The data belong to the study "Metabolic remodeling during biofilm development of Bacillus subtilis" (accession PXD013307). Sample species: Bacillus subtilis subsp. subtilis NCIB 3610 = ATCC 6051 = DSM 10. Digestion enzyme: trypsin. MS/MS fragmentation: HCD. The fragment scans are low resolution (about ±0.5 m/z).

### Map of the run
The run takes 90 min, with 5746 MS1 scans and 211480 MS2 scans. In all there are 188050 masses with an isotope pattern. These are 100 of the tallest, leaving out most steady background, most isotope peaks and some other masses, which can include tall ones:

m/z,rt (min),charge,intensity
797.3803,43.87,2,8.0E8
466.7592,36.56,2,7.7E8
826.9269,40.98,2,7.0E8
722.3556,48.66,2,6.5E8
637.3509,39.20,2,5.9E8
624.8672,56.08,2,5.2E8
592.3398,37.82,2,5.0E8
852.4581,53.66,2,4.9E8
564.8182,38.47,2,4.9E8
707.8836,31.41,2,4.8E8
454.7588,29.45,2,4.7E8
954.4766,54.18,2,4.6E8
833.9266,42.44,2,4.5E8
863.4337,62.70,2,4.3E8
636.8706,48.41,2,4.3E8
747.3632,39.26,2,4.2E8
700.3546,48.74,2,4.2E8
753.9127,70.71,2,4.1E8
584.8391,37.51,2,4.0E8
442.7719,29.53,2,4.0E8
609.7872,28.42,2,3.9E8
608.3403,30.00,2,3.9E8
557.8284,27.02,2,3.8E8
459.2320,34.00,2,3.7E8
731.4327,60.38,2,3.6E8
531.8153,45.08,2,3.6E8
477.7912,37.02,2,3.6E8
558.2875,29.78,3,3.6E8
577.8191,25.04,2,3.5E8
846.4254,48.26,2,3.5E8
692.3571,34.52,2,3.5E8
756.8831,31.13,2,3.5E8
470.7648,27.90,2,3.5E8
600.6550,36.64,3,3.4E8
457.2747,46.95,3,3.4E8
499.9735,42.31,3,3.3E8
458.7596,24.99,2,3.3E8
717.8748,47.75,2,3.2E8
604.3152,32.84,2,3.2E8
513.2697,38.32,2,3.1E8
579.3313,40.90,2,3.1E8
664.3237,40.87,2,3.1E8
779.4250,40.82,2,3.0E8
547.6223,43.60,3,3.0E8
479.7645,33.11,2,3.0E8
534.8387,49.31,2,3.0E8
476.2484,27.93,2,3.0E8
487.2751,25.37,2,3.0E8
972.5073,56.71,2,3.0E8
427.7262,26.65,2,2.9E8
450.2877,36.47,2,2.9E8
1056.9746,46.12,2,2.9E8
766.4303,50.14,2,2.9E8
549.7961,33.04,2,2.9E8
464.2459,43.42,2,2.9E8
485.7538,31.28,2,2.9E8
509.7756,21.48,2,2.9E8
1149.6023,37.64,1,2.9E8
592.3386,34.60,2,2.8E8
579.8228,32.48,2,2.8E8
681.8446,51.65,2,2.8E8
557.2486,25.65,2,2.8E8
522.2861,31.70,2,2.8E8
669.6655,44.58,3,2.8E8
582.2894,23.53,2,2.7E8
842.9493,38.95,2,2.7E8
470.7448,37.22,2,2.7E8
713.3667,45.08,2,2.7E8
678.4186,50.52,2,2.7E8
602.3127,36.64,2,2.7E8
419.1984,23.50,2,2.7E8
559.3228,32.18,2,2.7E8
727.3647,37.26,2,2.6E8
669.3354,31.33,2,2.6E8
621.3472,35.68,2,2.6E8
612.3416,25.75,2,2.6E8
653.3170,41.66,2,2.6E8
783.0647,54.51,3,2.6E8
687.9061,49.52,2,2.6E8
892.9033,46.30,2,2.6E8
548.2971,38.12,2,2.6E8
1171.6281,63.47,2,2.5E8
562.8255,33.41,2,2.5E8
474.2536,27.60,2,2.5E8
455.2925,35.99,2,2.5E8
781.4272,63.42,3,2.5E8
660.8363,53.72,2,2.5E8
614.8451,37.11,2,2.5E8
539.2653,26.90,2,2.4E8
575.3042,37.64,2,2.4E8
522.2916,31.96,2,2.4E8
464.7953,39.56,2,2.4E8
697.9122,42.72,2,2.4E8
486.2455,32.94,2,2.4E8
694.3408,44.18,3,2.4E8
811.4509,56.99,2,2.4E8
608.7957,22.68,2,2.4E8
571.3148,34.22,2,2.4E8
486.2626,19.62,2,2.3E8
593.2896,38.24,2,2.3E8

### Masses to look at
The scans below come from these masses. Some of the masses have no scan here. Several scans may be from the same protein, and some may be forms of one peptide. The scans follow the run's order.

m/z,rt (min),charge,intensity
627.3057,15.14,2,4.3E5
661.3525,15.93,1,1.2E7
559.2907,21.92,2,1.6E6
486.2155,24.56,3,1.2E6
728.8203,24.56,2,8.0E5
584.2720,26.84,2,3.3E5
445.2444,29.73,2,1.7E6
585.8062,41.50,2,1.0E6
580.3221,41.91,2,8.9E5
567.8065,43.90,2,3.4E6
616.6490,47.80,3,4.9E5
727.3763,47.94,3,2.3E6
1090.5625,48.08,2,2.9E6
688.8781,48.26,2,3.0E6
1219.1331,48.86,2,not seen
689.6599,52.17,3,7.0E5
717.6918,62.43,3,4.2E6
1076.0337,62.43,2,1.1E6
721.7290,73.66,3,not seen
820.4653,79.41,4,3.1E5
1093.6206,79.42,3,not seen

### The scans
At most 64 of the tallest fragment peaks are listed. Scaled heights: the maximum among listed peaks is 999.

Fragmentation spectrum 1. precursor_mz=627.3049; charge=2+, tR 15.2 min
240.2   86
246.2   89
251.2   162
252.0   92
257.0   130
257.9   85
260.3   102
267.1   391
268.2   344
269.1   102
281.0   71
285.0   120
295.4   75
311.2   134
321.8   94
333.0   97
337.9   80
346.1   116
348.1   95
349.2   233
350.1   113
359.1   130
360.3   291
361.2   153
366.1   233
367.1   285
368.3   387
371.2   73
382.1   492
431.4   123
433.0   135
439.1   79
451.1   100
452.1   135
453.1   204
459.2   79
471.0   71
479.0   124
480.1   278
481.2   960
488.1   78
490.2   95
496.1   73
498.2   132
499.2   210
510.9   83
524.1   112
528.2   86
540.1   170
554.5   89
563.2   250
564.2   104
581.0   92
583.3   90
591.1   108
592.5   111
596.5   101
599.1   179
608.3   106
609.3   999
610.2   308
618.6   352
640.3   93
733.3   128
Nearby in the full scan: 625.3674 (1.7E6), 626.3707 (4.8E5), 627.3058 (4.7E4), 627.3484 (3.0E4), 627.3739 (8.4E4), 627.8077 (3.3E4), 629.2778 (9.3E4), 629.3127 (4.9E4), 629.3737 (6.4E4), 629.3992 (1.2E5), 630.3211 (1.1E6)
Best candidate: ENNYHHLAQK (0.98)
From: Putative PTS system EIIBC component YbbF (ybbF, Q797S1)
Identified fragments:
618.6,p-H2O++
733.3,y6
346.1,y3
596.5,y5
640.3,b5-H2O
459.2,y4

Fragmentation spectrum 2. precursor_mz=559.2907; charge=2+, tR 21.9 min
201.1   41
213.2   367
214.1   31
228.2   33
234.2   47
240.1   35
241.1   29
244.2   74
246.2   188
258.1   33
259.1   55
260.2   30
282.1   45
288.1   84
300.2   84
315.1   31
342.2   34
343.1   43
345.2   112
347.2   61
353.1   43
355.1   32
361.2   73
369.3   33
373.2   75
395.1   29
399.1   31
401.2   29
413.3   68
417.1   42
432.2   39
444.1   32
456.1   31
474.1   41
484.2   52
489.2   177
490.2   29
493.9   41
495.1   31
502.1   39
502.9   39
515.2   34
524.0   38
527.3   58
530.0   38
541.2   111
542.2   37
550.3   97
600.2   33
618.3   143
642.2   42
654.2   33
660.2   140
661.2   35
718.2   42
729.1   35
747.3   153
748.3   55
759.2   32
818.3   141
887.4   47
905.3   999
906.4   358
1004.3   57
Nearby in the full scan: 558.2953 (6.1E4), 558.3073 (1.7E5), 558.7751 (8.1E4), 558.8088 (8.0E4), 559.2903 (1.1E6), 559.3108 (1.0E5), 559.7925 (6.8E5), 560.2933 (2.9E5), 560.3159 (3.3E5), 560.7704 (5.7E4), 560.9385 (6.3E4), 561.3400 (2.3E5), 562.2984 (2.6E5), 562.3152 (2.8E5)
Best candidate: LVSAEEGADVK (0.99)
From: Putative PTS system EIIBC component YbbF (ybbF, Q797S1)
Identified fragments:
905.3,y9
213.2,b2
906.4,y9 iso1
246.2,y2
489.2,y5
747.3,y7
618.3,y6
818.3,y8
550.3,p-H2O++
300.2,b3
361.2,y3
748.3,y7 iso1
887.4,y9-H2O
282.1,b3-H2O
353.1,b4-H2O
432.2,y4
600.2,y6-H2O
490.2,y5 iso1

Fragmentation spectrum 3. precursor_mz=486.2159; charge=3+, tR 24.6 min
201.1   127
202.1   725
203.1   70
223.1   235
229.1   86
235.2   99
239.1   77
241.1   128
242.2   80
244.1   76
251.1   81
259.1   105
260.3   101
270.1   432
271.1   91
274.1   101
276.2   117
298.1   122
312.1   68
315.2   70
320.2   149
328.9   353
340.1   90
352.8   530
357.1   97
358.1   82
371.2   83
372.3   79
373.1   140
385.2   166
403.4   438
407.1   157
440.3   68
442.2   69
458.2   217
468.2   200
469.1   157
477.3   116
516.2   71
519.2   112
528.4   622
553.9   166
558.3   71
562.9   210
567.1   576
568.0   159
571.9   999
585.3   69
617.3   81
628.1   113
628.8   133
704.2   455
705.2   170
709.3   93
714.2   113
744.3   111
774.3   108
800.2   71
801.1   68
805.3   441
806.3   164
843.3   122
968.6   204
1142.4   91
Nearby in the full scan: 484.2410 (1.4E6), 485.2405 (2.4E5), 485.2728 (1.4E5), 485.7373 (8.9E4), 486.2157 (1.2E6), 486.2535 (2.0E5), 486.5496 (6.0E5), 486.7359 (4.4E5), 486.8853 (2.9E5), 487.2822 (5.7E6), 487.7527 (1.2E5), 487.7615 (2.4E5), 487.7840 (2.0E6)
Best candidate: SNISSYTHC[+57.0215]MTR (0.99)
From: Putative PTS system EIIBC component YbbF (ybbF, Q797S1)
Identified fragments:
571.9,y9++
202.1,b2
528.4,y8++
567.1,y4
352.8,y8+++ or y5++
704.2,y5
805.3,y6
403.4,y6++
705.2,y5 iso1
385.2,b4-NH3
806.3,y6 iso1
568.0,y4 iso1
407.1,y3
298.1,b3-NH3
276.2,y2
628.1,y10++
259.1,y2-NH3
1142.4,y9
315.2,b3

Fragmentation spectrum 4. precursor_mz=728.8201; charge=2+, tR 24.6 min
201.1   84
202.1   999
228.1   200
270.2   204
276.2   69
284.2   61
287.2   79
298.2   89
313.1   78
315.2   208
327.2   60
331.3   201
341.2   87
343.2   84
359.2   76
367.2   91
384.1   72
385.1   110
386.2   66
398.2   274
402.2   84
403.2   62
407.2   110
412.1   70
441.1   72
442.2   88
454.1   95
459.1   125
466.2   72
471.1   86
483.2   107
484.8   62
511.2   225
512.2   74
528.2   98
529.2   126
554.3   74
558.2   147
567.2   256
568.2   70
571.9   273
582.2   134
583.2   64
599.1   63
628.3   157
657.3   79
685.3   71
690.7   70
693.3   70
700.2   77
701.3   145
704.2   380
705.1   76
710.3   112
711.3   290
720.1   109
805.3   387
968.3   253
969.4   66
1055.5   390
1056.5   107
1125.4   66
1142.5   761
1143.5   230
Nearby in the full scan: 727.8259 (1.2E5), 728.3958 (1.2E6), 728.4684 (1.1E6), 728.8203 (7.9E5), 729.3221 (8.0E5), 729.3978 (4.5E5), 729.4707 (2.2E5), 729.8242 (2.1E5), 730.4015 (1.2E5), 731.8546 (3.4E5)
Same neutral mass as scan 3, at another charge and at about the same time. Recurring here: scan 3's y3, y4, y5, y6, y8++, y9, y9++ and y10++.
Best candidate: SNISSYTHC[+57.0215]MTR (0.99)
From: Putative PTS system EIIBC component YbbF (ybbF, Q797S1)
Identified fragments:
202.1,b2
1142.5,y9
1055.5,y8
805.3,y6
704.2,y5
571.9,y9++
567.2,y4
968.3,y7
1143.5,y9 iso1
315.2,b3
628.3,y10++
385.1,b4-NH3
407.2,y3
720.1,p-H2O++
1056.5,y8 iso1
528.2,y8++
298.2,b3-NH3
471.1,b5-H2O
402.2,b4
287.2,a3
705.1,y5 iso1
384.1,b4-H2O
685.3,y11++
568.2,y4 iso1
276.2,y2
969.4,y7 iso1
1125.4,y9-NH3
484.8,y7++

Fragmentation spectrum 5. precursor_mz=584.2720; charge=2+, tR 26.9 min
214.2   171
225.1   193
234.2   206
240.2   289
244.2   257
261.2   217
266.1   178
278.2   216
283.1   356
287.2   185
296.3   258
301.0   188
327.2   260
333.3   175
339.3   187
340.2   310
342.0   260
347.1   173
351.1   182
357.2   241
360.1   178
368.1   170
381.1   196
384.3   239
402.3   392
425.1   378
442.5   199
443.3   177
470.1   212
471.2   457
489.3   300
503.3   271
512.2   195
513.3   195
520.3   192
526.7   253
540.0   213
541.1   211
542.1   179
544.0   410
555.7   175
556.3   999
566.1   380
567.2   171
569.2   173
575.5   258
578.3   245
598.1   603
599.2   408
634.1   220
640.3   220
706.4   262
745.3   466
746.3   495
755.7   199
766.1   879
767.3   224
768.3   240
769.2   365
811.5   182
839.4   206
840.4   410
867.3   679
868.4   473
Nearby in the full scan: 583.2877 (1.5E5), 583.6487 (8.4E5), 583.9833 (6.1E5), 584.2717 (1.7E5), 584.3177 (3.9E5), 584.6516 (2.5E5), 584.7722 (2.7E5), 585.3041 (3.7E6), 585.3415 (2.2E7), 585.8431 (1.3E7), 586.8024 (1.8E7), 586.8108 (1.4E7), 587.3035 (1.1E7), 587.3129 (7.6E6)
Best candidate: DGKTPEDFMK (0.99)
From: Uncharacterized protein YccF (yccF, O34478)
Identified fragments:
766.1,y6
867.3,y7
868.4,y7 iso1
402.3,b4
425.1,y3
283.1,b3-H2O
526.7,y9++
767.3,y6 iso1
278.2,y2
540.0,y4
301.0,b3

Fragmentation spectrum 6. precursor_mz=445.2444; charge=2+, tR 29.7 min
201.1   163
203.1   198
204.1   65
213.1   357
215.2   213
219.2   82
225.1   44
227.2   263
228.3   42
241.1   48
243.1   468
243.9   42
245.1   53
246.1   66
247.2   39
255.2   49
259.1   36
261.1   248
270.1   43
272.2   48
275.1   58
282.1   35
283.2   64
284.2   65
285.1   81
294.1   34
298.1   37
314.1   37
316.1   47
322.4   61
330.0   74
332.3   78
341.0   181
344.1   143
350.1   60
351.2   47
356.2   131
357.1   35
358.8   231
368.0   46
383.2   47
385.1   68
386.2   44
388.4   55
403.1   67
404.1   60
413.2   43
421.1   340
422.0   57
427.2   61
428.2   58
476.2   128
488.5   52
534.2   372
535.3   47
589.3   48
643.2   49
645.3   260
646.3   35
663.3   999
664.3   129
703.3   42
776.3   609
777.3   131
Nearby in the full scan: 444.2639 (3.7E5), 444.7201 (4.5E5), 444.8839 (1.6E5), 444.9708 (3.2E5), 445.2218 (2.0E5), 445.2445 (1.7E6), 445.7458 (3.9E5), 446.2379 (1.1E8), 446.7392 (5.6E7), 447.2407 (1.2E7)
Best candidate: ILELC[+57.0215]GGK (0.95)
From: Putative PTS system EIIBC component YbbF (ybbF, Q797S1)
Identified fragments:
663.3,y6
776.3,y7
243.1,y3-H2O
534.2,y5
421.1,y4
227.2,b2
645.3,y6-H2O
261.1,y3
777.3,y7 iso1
356.2,b3
664.3,y6 iso1
204.1,y2
422.0,y4 iso1
535.3,y5 iso1
357.1,b3 iso1

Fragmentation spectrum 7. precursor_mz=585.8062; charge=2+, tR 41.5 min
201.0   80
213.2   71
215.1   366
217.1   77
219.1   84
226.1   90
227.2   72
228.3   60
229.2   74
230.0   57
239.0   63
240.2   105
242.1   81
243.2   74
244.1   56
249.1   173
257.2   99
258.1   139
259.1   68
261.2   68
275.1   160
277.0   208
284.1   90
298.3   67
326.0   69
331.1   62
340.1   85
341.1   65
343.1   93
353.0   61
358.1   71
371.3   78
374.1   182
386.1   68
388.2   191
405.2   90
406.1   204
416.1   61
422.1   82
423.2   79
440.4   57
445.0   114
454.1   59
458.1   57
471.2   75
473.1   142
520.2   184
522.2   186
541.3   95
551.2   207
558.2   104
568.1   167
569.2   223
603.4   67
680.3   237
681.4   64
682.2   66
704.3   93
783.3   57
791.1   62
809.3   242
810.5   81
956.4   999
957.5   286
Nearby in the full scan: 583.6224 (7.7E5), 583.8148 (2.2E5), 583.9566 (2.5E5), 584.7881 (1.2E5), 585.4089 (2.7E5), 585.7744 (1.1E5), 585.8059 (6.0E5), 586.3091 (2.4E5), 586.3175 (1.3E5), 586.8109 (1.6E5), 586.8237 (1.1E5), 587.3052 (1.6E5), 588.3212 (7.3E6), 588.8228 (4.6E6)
Best candidate: TIFEEYLQK (0.99)
From: Uncharacterized protein YccF (yccF, O34478)
Identified fragments:
956.4,y7
215.1,b2
957.5,y7 iso1
809.3,y6
680.3,y5
551.2,y4
388.2,y3
275.1,y2
473.1,b4-H2O
258.1,y2-NH3
257.2,y2-H2O
405.2,y6++
810.5,y6 iso1
681.4,y5 iso1
783.3,b6

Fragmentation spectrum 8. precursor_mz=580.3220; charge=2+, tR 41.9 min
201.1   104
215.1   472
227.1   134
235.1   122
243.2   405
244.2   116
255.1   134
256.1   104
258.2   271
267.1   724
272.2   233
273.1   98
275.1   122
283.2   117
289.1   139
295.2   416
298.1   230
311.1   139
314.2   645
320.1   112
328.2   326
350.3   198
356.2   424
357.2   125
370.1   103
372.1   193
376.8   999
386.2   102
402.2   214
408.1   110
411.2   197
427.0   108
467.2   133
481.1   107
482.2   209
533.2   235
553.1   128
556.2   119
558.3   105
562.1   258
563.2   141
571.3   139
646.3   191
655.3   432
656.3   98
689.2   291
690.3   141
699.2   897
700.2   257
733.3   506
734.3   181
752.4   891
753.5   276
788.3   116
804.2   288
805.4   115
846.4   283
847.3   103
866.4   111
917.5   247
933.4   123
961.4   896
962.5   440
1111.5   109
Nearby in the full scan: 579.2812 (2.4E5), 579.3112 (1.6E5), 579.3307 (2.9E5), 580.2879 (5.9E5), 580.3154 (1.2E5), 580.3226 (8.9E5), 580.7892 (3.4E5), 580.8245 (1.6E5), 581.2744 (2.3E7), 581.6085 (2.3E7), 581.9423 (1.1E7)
Best candidate: VVDFPAELAAK (0.99)
From: Uncharacterized protein YccF (yccF, O34478)
Identified fragments:
699.2,y7
961.4,y9
314.2,b3
962.5,y9 iso1
846.4,y8
700.2,y7 iso1
272.2,y3-NH3
402.2,y4
350.3,y7++
289.1,y3
571.3,p-H2O++
558.3,b5
201.1,y2-NH3
847.3,y8 iso1

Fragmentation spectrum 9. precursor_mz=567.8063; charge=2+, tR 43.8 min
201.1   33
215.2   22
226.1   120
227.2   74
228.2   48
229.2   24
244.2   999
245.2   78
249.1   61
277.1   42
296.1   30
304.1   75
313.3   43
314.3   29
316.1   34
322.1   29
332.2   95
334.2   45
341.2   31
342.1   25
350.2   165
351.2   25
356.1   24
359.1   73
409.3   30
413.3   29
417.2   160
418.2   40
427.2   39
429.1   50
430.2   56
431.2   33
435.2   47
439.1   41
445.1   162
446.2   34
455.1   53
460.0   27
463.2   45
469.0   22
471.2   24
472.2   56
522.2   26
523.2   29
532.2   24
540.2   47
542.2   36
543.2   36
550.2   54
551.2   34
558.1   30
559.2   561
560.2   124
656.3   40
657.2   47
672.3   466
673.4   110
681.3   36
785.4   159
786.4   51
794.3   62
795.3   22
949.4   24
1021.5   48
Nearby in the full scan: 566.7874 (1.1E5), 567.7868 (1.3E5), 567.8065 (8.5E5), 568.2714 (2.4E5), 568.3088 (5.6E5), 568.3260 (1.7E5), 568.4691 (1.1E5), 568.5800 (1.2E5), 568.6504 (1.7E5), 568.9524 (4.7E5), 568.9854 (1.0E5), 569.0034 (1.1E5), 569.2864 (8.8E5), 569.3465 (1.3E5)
Best candidate: EGYLLSLDPK (0.99)
From: HTH-type transcriptional regulator YfmP (yfmP, O06474)
Identified fragments:
244.2,y2
559.2,y5
672.3,y6
350.2,b3
445.1,b4-H2O
785.4,y7
560.2,y5 iso1
226.1,y2-H2O
673.4,y6 iso1
332.2,b3-H2O
359.1,y3
472.2,y4
786.4,y7 iso1
435.2,a4
463.2,b4
542.2,y5-NH3
446.2,b4-H2O iso1
341.2,y3-H2O
322.1,a3
351.2,b3 iso1

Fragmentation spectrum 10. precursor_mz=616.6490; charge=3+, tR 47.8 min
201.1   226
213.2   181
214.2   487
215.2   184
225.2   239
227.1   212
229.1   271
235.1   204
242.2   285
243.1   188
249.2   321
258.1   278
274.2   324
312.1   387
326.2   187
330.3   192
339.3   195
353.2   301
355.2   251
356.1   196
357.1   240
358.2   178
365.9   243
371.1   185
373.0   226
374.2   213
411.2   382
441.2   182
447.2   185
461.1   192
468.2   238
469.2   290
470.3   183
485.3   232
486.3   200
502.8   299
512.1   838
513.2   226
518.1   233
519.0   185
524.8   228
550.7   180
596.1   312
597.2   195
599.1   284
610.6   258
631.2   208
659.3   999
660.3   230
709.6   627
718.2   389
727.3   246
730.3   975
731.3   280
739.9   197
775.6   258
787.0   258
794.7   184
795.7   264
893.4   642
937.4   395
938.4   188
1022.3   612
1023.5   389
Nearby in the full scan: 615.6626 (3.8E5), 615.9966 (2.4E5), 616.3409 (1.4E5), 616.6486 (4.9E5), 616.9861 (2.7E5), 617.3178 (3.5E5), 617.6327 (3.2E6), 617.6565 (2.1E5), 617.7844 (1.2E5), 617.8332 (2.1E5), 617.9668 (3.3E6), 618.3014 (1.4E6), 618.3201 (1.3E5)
Best candidate: QIQEDLVEYAFTVHR (0.99)
From: Uncharacterized protein YccF (yccF, O34478)
Identified fragments:
659.3,y5
730.3,y6
512.1,y8++ or y4
893.4,y7
1022.3,y8
214.2,a2
937.4,b8-H2O
1023.5,y8 iso1
312.1,y2
411.2,y3
469.2,b8-H2O++
242.2,b2
731.3,y6 iso1
727.3,b6
660.3,y5 iso1
739.9,y12++
330.3,y5++
938.4,b8-H2O iso1
447.2,y7++
550.7,b9-H2O++

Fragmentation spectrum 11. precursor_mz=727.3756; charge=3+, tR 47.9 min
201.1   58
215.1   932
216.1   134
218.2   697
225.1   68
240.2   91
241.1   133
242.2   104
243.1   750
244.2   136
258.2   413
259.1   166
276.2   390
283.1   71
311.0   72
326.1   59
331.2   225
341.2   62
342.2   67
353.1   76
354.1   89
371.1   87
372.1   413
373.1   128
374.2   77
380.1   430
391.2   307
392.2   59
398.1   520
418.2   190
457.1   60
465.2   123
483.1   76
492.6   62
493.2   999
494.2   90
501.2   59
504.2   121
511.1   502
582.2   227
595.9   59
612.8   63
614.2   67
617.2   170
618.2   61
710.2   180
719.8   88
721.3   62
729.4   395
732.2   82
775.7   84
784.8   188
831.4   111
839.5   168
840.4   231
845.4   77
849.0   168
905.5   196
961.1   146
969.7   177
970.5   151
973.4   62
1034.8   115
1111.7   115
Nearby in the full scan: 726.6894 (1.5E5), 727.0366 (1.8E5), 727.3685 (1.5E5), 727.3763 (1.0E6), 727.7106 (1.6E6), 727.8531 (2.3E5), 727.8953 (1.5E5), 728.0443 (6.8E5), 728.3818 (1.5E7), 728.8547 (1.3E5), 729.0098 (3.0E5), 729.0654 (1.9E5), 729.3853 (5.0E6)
Best candidate: LEEIQETLNHQLDLIDEK (0.99)
From: HTH-type transcriptional regulator YfmP (yfmP, O06474)
Identified fragments:
215.1,a2
243.1,b2
258.2,y2-H2O
372.1,b3
276.2,y2
391.2,y3
784.8,y13++
969.7,y16++
617.2,y5
373.1,b3 iso1
504.2,y4
354.1,b3-H2O
719.8,y12++
371.1,y9+++
845.4,y7
225.1,b2-H2O
612.8,y10++
973.4,y8
618.2,y5 iso1
392.2,y3 iso1

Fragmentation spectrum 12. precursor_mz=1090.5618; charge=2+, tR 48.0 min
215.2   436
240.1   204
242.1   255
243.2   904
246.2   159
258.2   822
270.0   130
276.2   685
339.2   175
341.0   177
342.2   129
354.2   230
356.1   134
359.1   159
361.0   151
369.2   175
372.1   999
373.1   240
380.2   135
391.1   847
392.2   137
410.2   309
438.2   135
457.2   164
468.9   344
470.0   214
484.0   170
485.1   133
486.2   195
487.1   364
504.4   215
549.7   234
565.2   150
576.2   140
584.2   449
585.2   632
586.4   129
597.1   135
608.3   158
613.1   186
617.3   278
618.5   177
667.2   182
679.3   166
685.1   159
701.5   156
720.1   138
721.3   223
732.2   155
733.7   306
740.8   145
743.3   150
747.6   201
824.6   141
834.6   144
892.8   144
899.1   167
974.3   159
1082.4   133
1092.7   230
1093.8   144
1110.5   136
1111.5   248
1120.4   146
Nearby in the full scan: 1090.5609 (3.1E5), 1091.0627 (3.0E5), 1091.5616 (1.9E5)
The same neutral mass as scan 11, at another charge and at about the same time. The peaks in common include scan 11's b2, b3, y2, y3, y4, y5 and y12++.
Best candidate: LEEIQETLNHQLDLIDEK (0.99)
From: HTH-type transcriptional regulator YfmP (yfmP, O06474)
Identified fragments:
372.1,b3
243.2,b2
391.1,y3
276.2,y2
215.2,a2
617.3,y5
373.1,b3 iso1
354.2,b3-H2O
504.4,y4
486.2,y4-H2O
613.1,b5 or y10++
732.2,y6
720.1,y12++
392.2,y3 iso1
1110.5,y9

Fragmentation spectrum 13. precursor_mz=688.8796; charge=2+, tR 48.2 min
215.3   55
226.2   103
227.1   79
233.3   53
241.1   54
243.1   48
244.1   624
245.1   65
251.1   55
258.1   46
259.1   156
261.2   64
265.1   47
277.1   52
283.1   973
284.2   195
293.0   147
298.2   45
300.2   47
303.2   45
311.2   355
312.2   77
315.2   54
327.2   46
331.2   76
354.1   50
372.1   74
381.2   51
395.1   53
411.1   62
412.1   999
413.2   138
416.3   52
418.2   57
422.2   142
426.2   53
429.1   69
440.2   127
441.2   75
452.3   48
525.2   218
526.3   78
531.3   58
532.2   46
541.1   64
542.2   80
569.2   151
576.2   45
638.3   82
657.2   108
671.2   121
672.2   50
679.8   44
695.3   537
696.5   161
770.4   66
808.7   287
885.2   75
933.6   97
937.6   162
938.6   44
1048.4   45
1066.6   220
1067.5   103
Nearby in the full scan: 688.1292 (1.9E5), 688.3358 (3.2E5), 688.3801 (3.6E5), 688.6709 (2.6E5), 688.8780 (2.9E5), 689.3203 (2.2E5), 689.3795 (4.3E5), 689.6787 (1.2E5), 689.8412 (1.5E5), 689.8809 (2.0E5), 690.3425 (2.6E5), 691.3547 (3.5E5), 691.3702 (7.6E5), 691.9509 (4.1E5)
Best candidate: FYEEIGLIPAPK (0.99)
From: HTH-type transcriptional regulator YfmP (yfmP, O06474)
Identified fragments:
412.1,y4 or a3
283.1,a2
244.1,y2
695.3,y7
311.2,b2
808.7,y8
1066.6,y10
525.2,y5
937.6,y9
696.5,y7 iso1
569.2,b4
293.0,b2-H2O
422.2,b3-H2O
440.2,b3
226.2,y2-H2O
1067.5,y10 iso1
638.3,y6
526.3,y5 iso1
315.2,y3
395.1,y4-NH3
298.2,y3-NH3
938.6,y9 iso1

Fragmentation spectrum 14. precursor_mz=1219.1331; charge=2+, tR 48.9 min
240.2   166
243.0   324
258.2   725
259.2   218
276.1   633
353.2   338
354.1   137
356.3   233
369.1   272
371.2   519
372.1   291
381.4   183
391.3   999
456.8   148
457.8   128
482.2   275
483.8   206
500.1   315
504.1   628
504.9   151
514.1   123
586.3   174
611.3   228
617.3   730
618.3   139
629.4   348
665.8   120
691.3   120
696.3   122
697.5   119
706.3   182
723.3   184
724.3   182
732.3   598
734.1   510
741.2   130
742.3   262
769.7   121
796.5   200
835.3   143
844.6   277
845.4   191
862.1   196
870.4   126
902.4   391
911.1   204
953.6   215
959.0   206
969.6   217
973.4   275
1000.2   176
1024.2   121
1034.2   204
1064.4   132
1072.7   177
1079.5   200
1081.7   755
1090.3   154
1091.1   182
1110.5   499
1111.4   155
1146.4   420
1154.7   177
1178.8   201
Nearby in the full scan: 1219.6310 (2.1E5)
Against scan 12, this peptide measures about 257.14 Da heavier. Recurring here: that scan's y2, y3, y4, y5, y6 and y9. Shifted by that mass: scan 12's b2 to 500.1 (b4 here), b3 to 629.4 (b5 here).
Best candidate: EKLEEIQETLNHQLDLIDEK (0.99)
From: HTH-type transcriptional regulator YfmP (yfmP, O06474)
Identified fragments:
391.3,y3
1081.7,b18++ or y18-H2O++
617.3,y5
258.2,b2
276.1,y2
504.1,y4
732.3,y6
371.2,b3
1110.5,y9
629.4,b5
353.2,b3-H2O
500.1,b4
482.2,b4-H2O
973.4,y8
742.3,b6
611.3,b5-H2O
969.6,y16++
1034.2,y17++
845.4,y7
1154.7,y19++
1111.4,y9 iso1
504.9,y4 iso1
618.3,y5 iso1
870.4,b7

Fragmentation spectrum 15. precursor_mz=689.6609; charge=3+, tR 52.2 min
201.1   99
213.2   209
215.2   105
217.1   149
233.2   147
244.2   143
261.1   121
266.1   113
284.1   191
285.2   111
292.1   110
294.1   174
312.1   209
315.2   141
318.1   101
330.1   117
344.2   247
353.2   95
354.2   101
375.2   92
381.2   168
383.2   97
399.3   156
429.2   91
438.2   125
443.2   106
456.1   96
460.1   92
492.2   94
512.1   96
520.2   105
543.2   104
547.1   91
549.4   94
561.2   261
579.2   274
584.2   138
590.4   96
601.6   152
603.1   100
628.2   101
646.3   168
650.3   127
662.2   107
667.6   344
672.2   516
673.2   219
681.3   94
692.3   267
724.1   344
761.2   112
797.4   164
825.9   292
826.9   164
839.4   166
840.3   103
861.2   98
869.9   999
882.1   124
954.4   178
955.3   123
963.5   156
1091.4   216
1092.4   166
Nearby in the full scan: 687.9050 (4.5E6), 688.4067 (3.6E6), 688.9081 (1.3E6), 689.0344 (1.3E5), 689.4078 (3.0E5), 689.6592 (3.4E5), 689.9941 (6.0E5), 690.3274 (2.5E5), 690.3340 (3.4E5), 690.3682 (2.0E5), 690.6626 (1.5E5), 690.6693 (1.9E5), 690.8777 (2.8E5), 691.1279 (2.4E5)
Best candidate: ESISGFINQHDFLSAMDR (0.99)
From: Uncharacterized protein YccF (yccF, O34478)
Identified fragments:
724.1,y12++
667.6,y11++
825.9,y14++
579.2,y5
692.3,y6
561.2,y5-H2O
1091.4,y9
312.1,b3-H2O
954.4,y8
839.4,y7
1092.4,y9 iso1
797.4,y13++
955.3,y8 iso1
330.1,b3
840.3,y7 iso1
492.2,y4

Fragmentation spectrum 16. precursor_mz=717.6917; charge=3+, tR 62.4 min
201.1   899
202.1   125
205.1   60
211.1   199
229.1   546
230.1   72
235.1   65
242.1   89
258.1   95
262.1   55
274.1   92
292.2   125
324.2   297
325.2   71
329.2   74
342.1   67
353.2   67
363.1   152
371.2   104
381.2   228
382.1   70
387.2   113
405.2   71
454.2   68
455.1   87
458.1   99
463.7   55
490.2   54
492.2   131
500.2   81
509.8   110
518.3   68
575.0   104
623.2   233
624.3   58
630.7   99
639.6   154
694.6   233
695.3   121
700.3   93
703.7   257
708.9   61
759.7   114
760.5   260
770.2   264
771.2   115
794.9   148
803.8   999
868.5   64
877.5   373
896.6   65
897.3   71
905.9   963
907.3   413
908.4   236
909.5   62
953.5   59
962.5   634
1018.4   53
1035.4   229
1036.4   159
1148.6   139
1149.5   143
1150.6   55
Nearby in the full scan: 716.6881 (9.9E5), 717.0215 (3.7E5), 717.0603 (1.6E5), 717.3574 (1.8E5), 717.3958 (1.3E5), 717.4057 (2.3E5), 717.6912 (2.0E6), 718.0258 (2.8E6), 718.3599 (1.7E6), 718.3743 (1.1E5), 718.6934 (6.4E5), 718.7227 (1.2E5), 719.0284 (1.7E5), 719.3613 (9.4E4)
Best candidate: EVLGFSLQELQHFMETSR (0.99)
From: HTH-type transcriptional regulator YfmP (yfmP, O06474)
Identified fragments:
803.8,y13++
201.1,a2
962.5,y16++
229.1,b2
907.3,y7
324.2,b3-H2O
770.2,y6
703.7,y11++
908.4,y7 iso1
623.2,y5
1035.4,y8
381.2,b4-H2O
211.1,b2-H2O
1036.4,y8 iso1
639.6,y10++
363.1,y3
1148.6,y9
492.2,y4
771.2,y6 iso1
759.7,y12++
575.0,y9++
371.2,a4
382.1,b4-H2O iso1
454.2,y7++
342.1,b3
624.3,y5 iso1
262.1,y2
1018.4,y8-NH3

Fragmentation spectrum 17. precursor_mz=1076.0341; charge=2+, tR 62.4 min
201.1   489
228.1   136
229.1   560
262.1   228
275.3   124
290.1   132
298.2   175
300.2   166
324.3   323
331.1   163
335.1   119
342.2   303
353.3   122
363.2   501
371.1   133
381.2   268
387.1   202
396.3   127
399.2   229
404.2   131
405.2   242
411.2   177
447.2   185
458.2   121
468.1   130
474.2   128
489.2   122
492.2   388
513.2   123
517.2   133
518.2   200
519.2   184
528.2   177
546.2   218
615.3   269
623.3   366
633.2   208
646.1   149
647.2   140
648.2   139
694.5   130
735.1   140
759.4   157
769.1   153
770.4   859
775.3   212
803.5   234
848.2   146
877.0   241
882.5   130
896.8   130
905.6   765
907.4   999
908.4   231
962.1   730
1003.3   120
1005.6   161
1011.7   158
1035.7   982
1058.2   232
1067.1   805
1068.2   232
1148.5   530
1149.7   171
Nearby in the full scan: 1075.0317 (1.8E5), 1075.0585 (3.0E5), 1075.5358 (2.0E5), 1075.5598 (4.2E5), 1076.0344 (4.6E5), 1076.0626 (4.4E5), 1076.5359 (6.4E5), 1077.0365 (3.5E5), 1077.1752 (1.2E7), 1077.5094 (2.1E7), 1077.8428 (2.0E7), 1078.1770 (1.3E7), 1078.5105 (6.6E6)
The same neutral mass as scan 16, in a different charge state and at about the same time. Recurring here: scan 16's y3, y4, y5, y6, y7, y9, y13++ and y16++.
Best candidate: EVLGFSLQELQHFMETSR (0.99)
From: HTH-type transcriptional regulator YfmP (yfmP, O06474)
Identified fragments:
907.4,y7
770.4,y6
1067.1,p-H2O++
905.6,y15++
962.1,y16++
229.1,b2
1148.5,y9
363.2,y3
201.1,a2
492.2,y4
623.3,y5
342.2,b3
615.3,b6-H2O
381.2,b4-H2O
877.0,y14++
803.5,y13++
908.4,y7 iso1
399.2,b4
262.1,y2
546.2,b5
633.2,b6
518.2,a5
528.2,b5-H2O
1149.7,y9 iso1
1011.7,y17++
371.1,a4
474.2,y4-H2O

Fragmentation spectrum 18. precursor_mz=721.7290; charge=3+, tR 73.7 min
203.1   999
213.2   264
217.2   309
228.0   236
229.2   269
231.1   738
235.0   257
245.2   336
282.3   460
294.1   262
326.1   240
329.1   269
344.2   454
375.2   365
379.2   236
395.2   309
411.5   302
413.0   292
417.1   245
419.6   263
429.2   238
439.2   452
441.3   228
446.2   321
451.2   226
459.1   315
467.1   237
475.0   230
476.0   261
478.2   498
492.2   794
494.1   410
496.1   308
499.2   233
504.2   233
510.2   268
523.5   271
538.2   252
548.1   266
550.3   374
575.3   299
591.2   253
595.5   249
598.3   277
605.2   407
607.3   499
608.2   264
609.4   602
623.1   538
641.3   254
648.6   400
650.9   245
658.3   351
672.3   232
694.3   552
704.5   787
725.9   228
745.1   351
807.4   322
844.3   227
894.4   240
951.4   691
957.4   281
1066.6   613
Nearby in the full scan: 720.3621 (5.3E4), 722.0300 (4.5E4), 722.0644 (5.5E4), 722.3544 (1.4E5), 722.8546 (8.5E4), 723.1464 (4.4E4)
Best candidate: no confident match

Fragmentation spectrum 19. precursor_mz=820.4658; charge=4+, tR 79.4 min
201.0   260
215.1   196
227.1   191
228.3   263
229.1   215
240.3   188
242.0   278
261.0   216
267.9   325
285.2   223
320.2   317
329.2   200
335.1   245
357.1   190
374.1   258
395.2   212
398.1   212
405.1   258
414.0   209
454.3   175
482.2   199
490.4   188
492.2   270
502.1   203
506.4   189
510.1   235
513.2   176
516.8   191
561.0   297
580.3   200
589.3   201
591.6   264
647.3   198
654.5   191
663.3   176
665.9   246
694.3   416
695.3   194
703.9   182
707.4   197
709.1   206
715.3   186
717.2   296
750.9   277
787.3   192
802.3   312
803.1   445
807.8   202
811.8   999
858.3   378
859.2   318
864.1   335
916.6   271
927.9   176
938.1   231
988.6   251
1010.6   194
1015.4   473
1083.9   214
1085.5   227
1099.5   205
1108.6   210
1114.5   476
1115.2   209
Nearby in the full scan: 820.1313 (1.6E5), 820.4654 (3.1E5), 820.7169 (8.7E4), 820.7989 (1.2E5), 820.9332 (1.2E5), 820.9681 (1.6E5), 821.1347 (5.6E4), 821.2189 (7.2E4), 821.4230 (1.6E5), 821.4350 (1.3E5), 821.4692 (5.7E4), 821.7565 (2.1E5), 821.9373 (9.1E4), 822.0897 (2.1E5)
Best candidate: KLDGVLGVVEAETLQIILGTGVVNHVTAAFSK (0.90)
From: Putative PTS system EIIBC component YbbF (ybbF, Q797S1)
Identified fragments:
694.3,y14++
864.1,y17++
665.9,y13++
414.0,b4
1099.5,y21++
807.8,y16++
329.2,a3
1010.6,b10
357.1,b3
513.2,b5
927.9,y18++

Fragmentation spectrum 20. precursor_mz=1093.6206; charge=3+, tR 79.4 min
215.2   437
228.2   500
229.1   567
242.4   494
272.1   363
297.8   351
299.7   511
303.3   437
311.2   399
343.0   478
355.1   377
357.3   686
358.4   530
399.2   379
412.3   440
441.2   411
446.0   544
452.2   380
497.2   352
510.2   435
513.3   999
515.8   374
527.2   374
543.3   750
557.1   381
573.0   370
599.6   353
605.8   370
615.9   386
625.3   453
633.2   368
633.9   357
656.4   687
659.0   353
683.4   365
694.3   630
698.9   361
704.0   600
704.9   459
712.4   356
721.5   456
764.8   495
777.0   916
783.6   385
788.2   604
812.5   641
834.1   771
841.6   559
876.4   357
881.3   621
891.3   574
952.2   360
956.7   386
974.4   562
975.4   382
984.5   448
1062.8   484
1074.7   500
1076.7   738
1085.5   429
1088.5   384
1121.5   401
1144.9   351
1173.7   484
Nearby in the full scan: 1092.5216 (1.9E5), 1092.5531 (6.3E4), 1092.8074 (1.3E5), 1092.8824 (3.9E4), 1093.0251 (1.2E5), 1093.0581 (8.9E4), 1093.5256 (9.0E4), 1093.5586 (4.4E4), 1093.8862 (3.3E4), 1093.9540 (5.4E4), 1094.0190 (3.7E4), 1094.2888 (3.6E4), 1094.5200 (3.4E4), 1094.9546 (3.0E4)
Best candidate: KLDGVLGVVEAETLQIILGTGVVNHVTAAFSK (0.90)
From: Putative PTS system EIIBC component YbbF (ybbF, Q797S1)
Identified fragments:
513.3,b5
357.3,b3
974.4,y9
984.5,y19++
452.2,y4
683.4,b7

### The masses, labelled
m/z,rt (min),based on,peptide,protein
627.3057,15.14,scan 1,ENNYHHLAQK,ybbF
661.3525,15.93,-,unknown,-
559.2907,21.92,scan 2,LVSAEEGADVK,ybbF
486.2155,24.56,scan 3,SNISSYTHC[+57.0215]MTR,ybbF
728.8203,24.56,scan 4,SNISSYTHC[+57.0215]MTR,ybbF
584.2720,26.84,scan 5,DGKTPEDFMK,yccF
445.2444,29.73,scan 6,ILELC[+57.0215]GGK,ybbF
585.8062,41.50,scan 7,TIFEEYLQK,yccF
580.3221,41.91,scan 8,VVDFPAELAAK,yccF
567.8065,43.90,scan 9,EGYLLSLDPK,yfmP
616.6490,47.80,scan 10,QIQEDLVEYAFTVHR,yccF
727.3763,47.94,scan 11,LEEIQETLNHQLDLIDEK,yfmP
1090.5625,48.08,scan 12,LEEIQETLNHQLDLIDEK,yfmP
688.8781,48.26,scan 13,FYEEIGLIPAPK,yfmP
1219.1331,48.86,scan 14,EKLEEIQETLNHQLDLIDEK,yfmP
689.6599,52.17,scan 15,ESISGFINQHDFLSAMDR,yccF
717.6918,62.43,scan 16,EVLGFSLQELQHFMETSR,yfmP
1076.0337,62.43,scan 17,EVLGFSLQELQHFMETSR,yfmP
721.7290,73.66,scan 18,unknown,-
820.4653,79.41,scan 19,KLDGVLGVVEAETLQIILGTGVVNHVTAAFSK,ybbF
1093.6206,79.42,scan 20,KLDGVLGVVEAETLQIILGTGVVNHVTAAFSK,ybbF

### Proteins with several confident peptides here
- Scans 1, 2, 3, 4, 6, 19 and 20: 5 peptides of Putative PTS system EIIBC component YbbF (ybbF, Q797S1). These scans cover residues 4-33 and 51-93 of its 455 residues.
- Scans 5, 7, 8, 10 and 15: 5 peptides of Uncharacterized protein YccF (yccF, O34478). These scans cover residues 26-36, 40-72, 97-105 and 211-220 of its 358 residues.
- Scans 9, 11, 12, 13, 14, 16 and 17: 5 peptides of HTH-type transcriptional regulator YfmP (yfmP, O06474). These scans cover residues 22-33, 58-75, 82-91 and 95-114 of its 140 residues.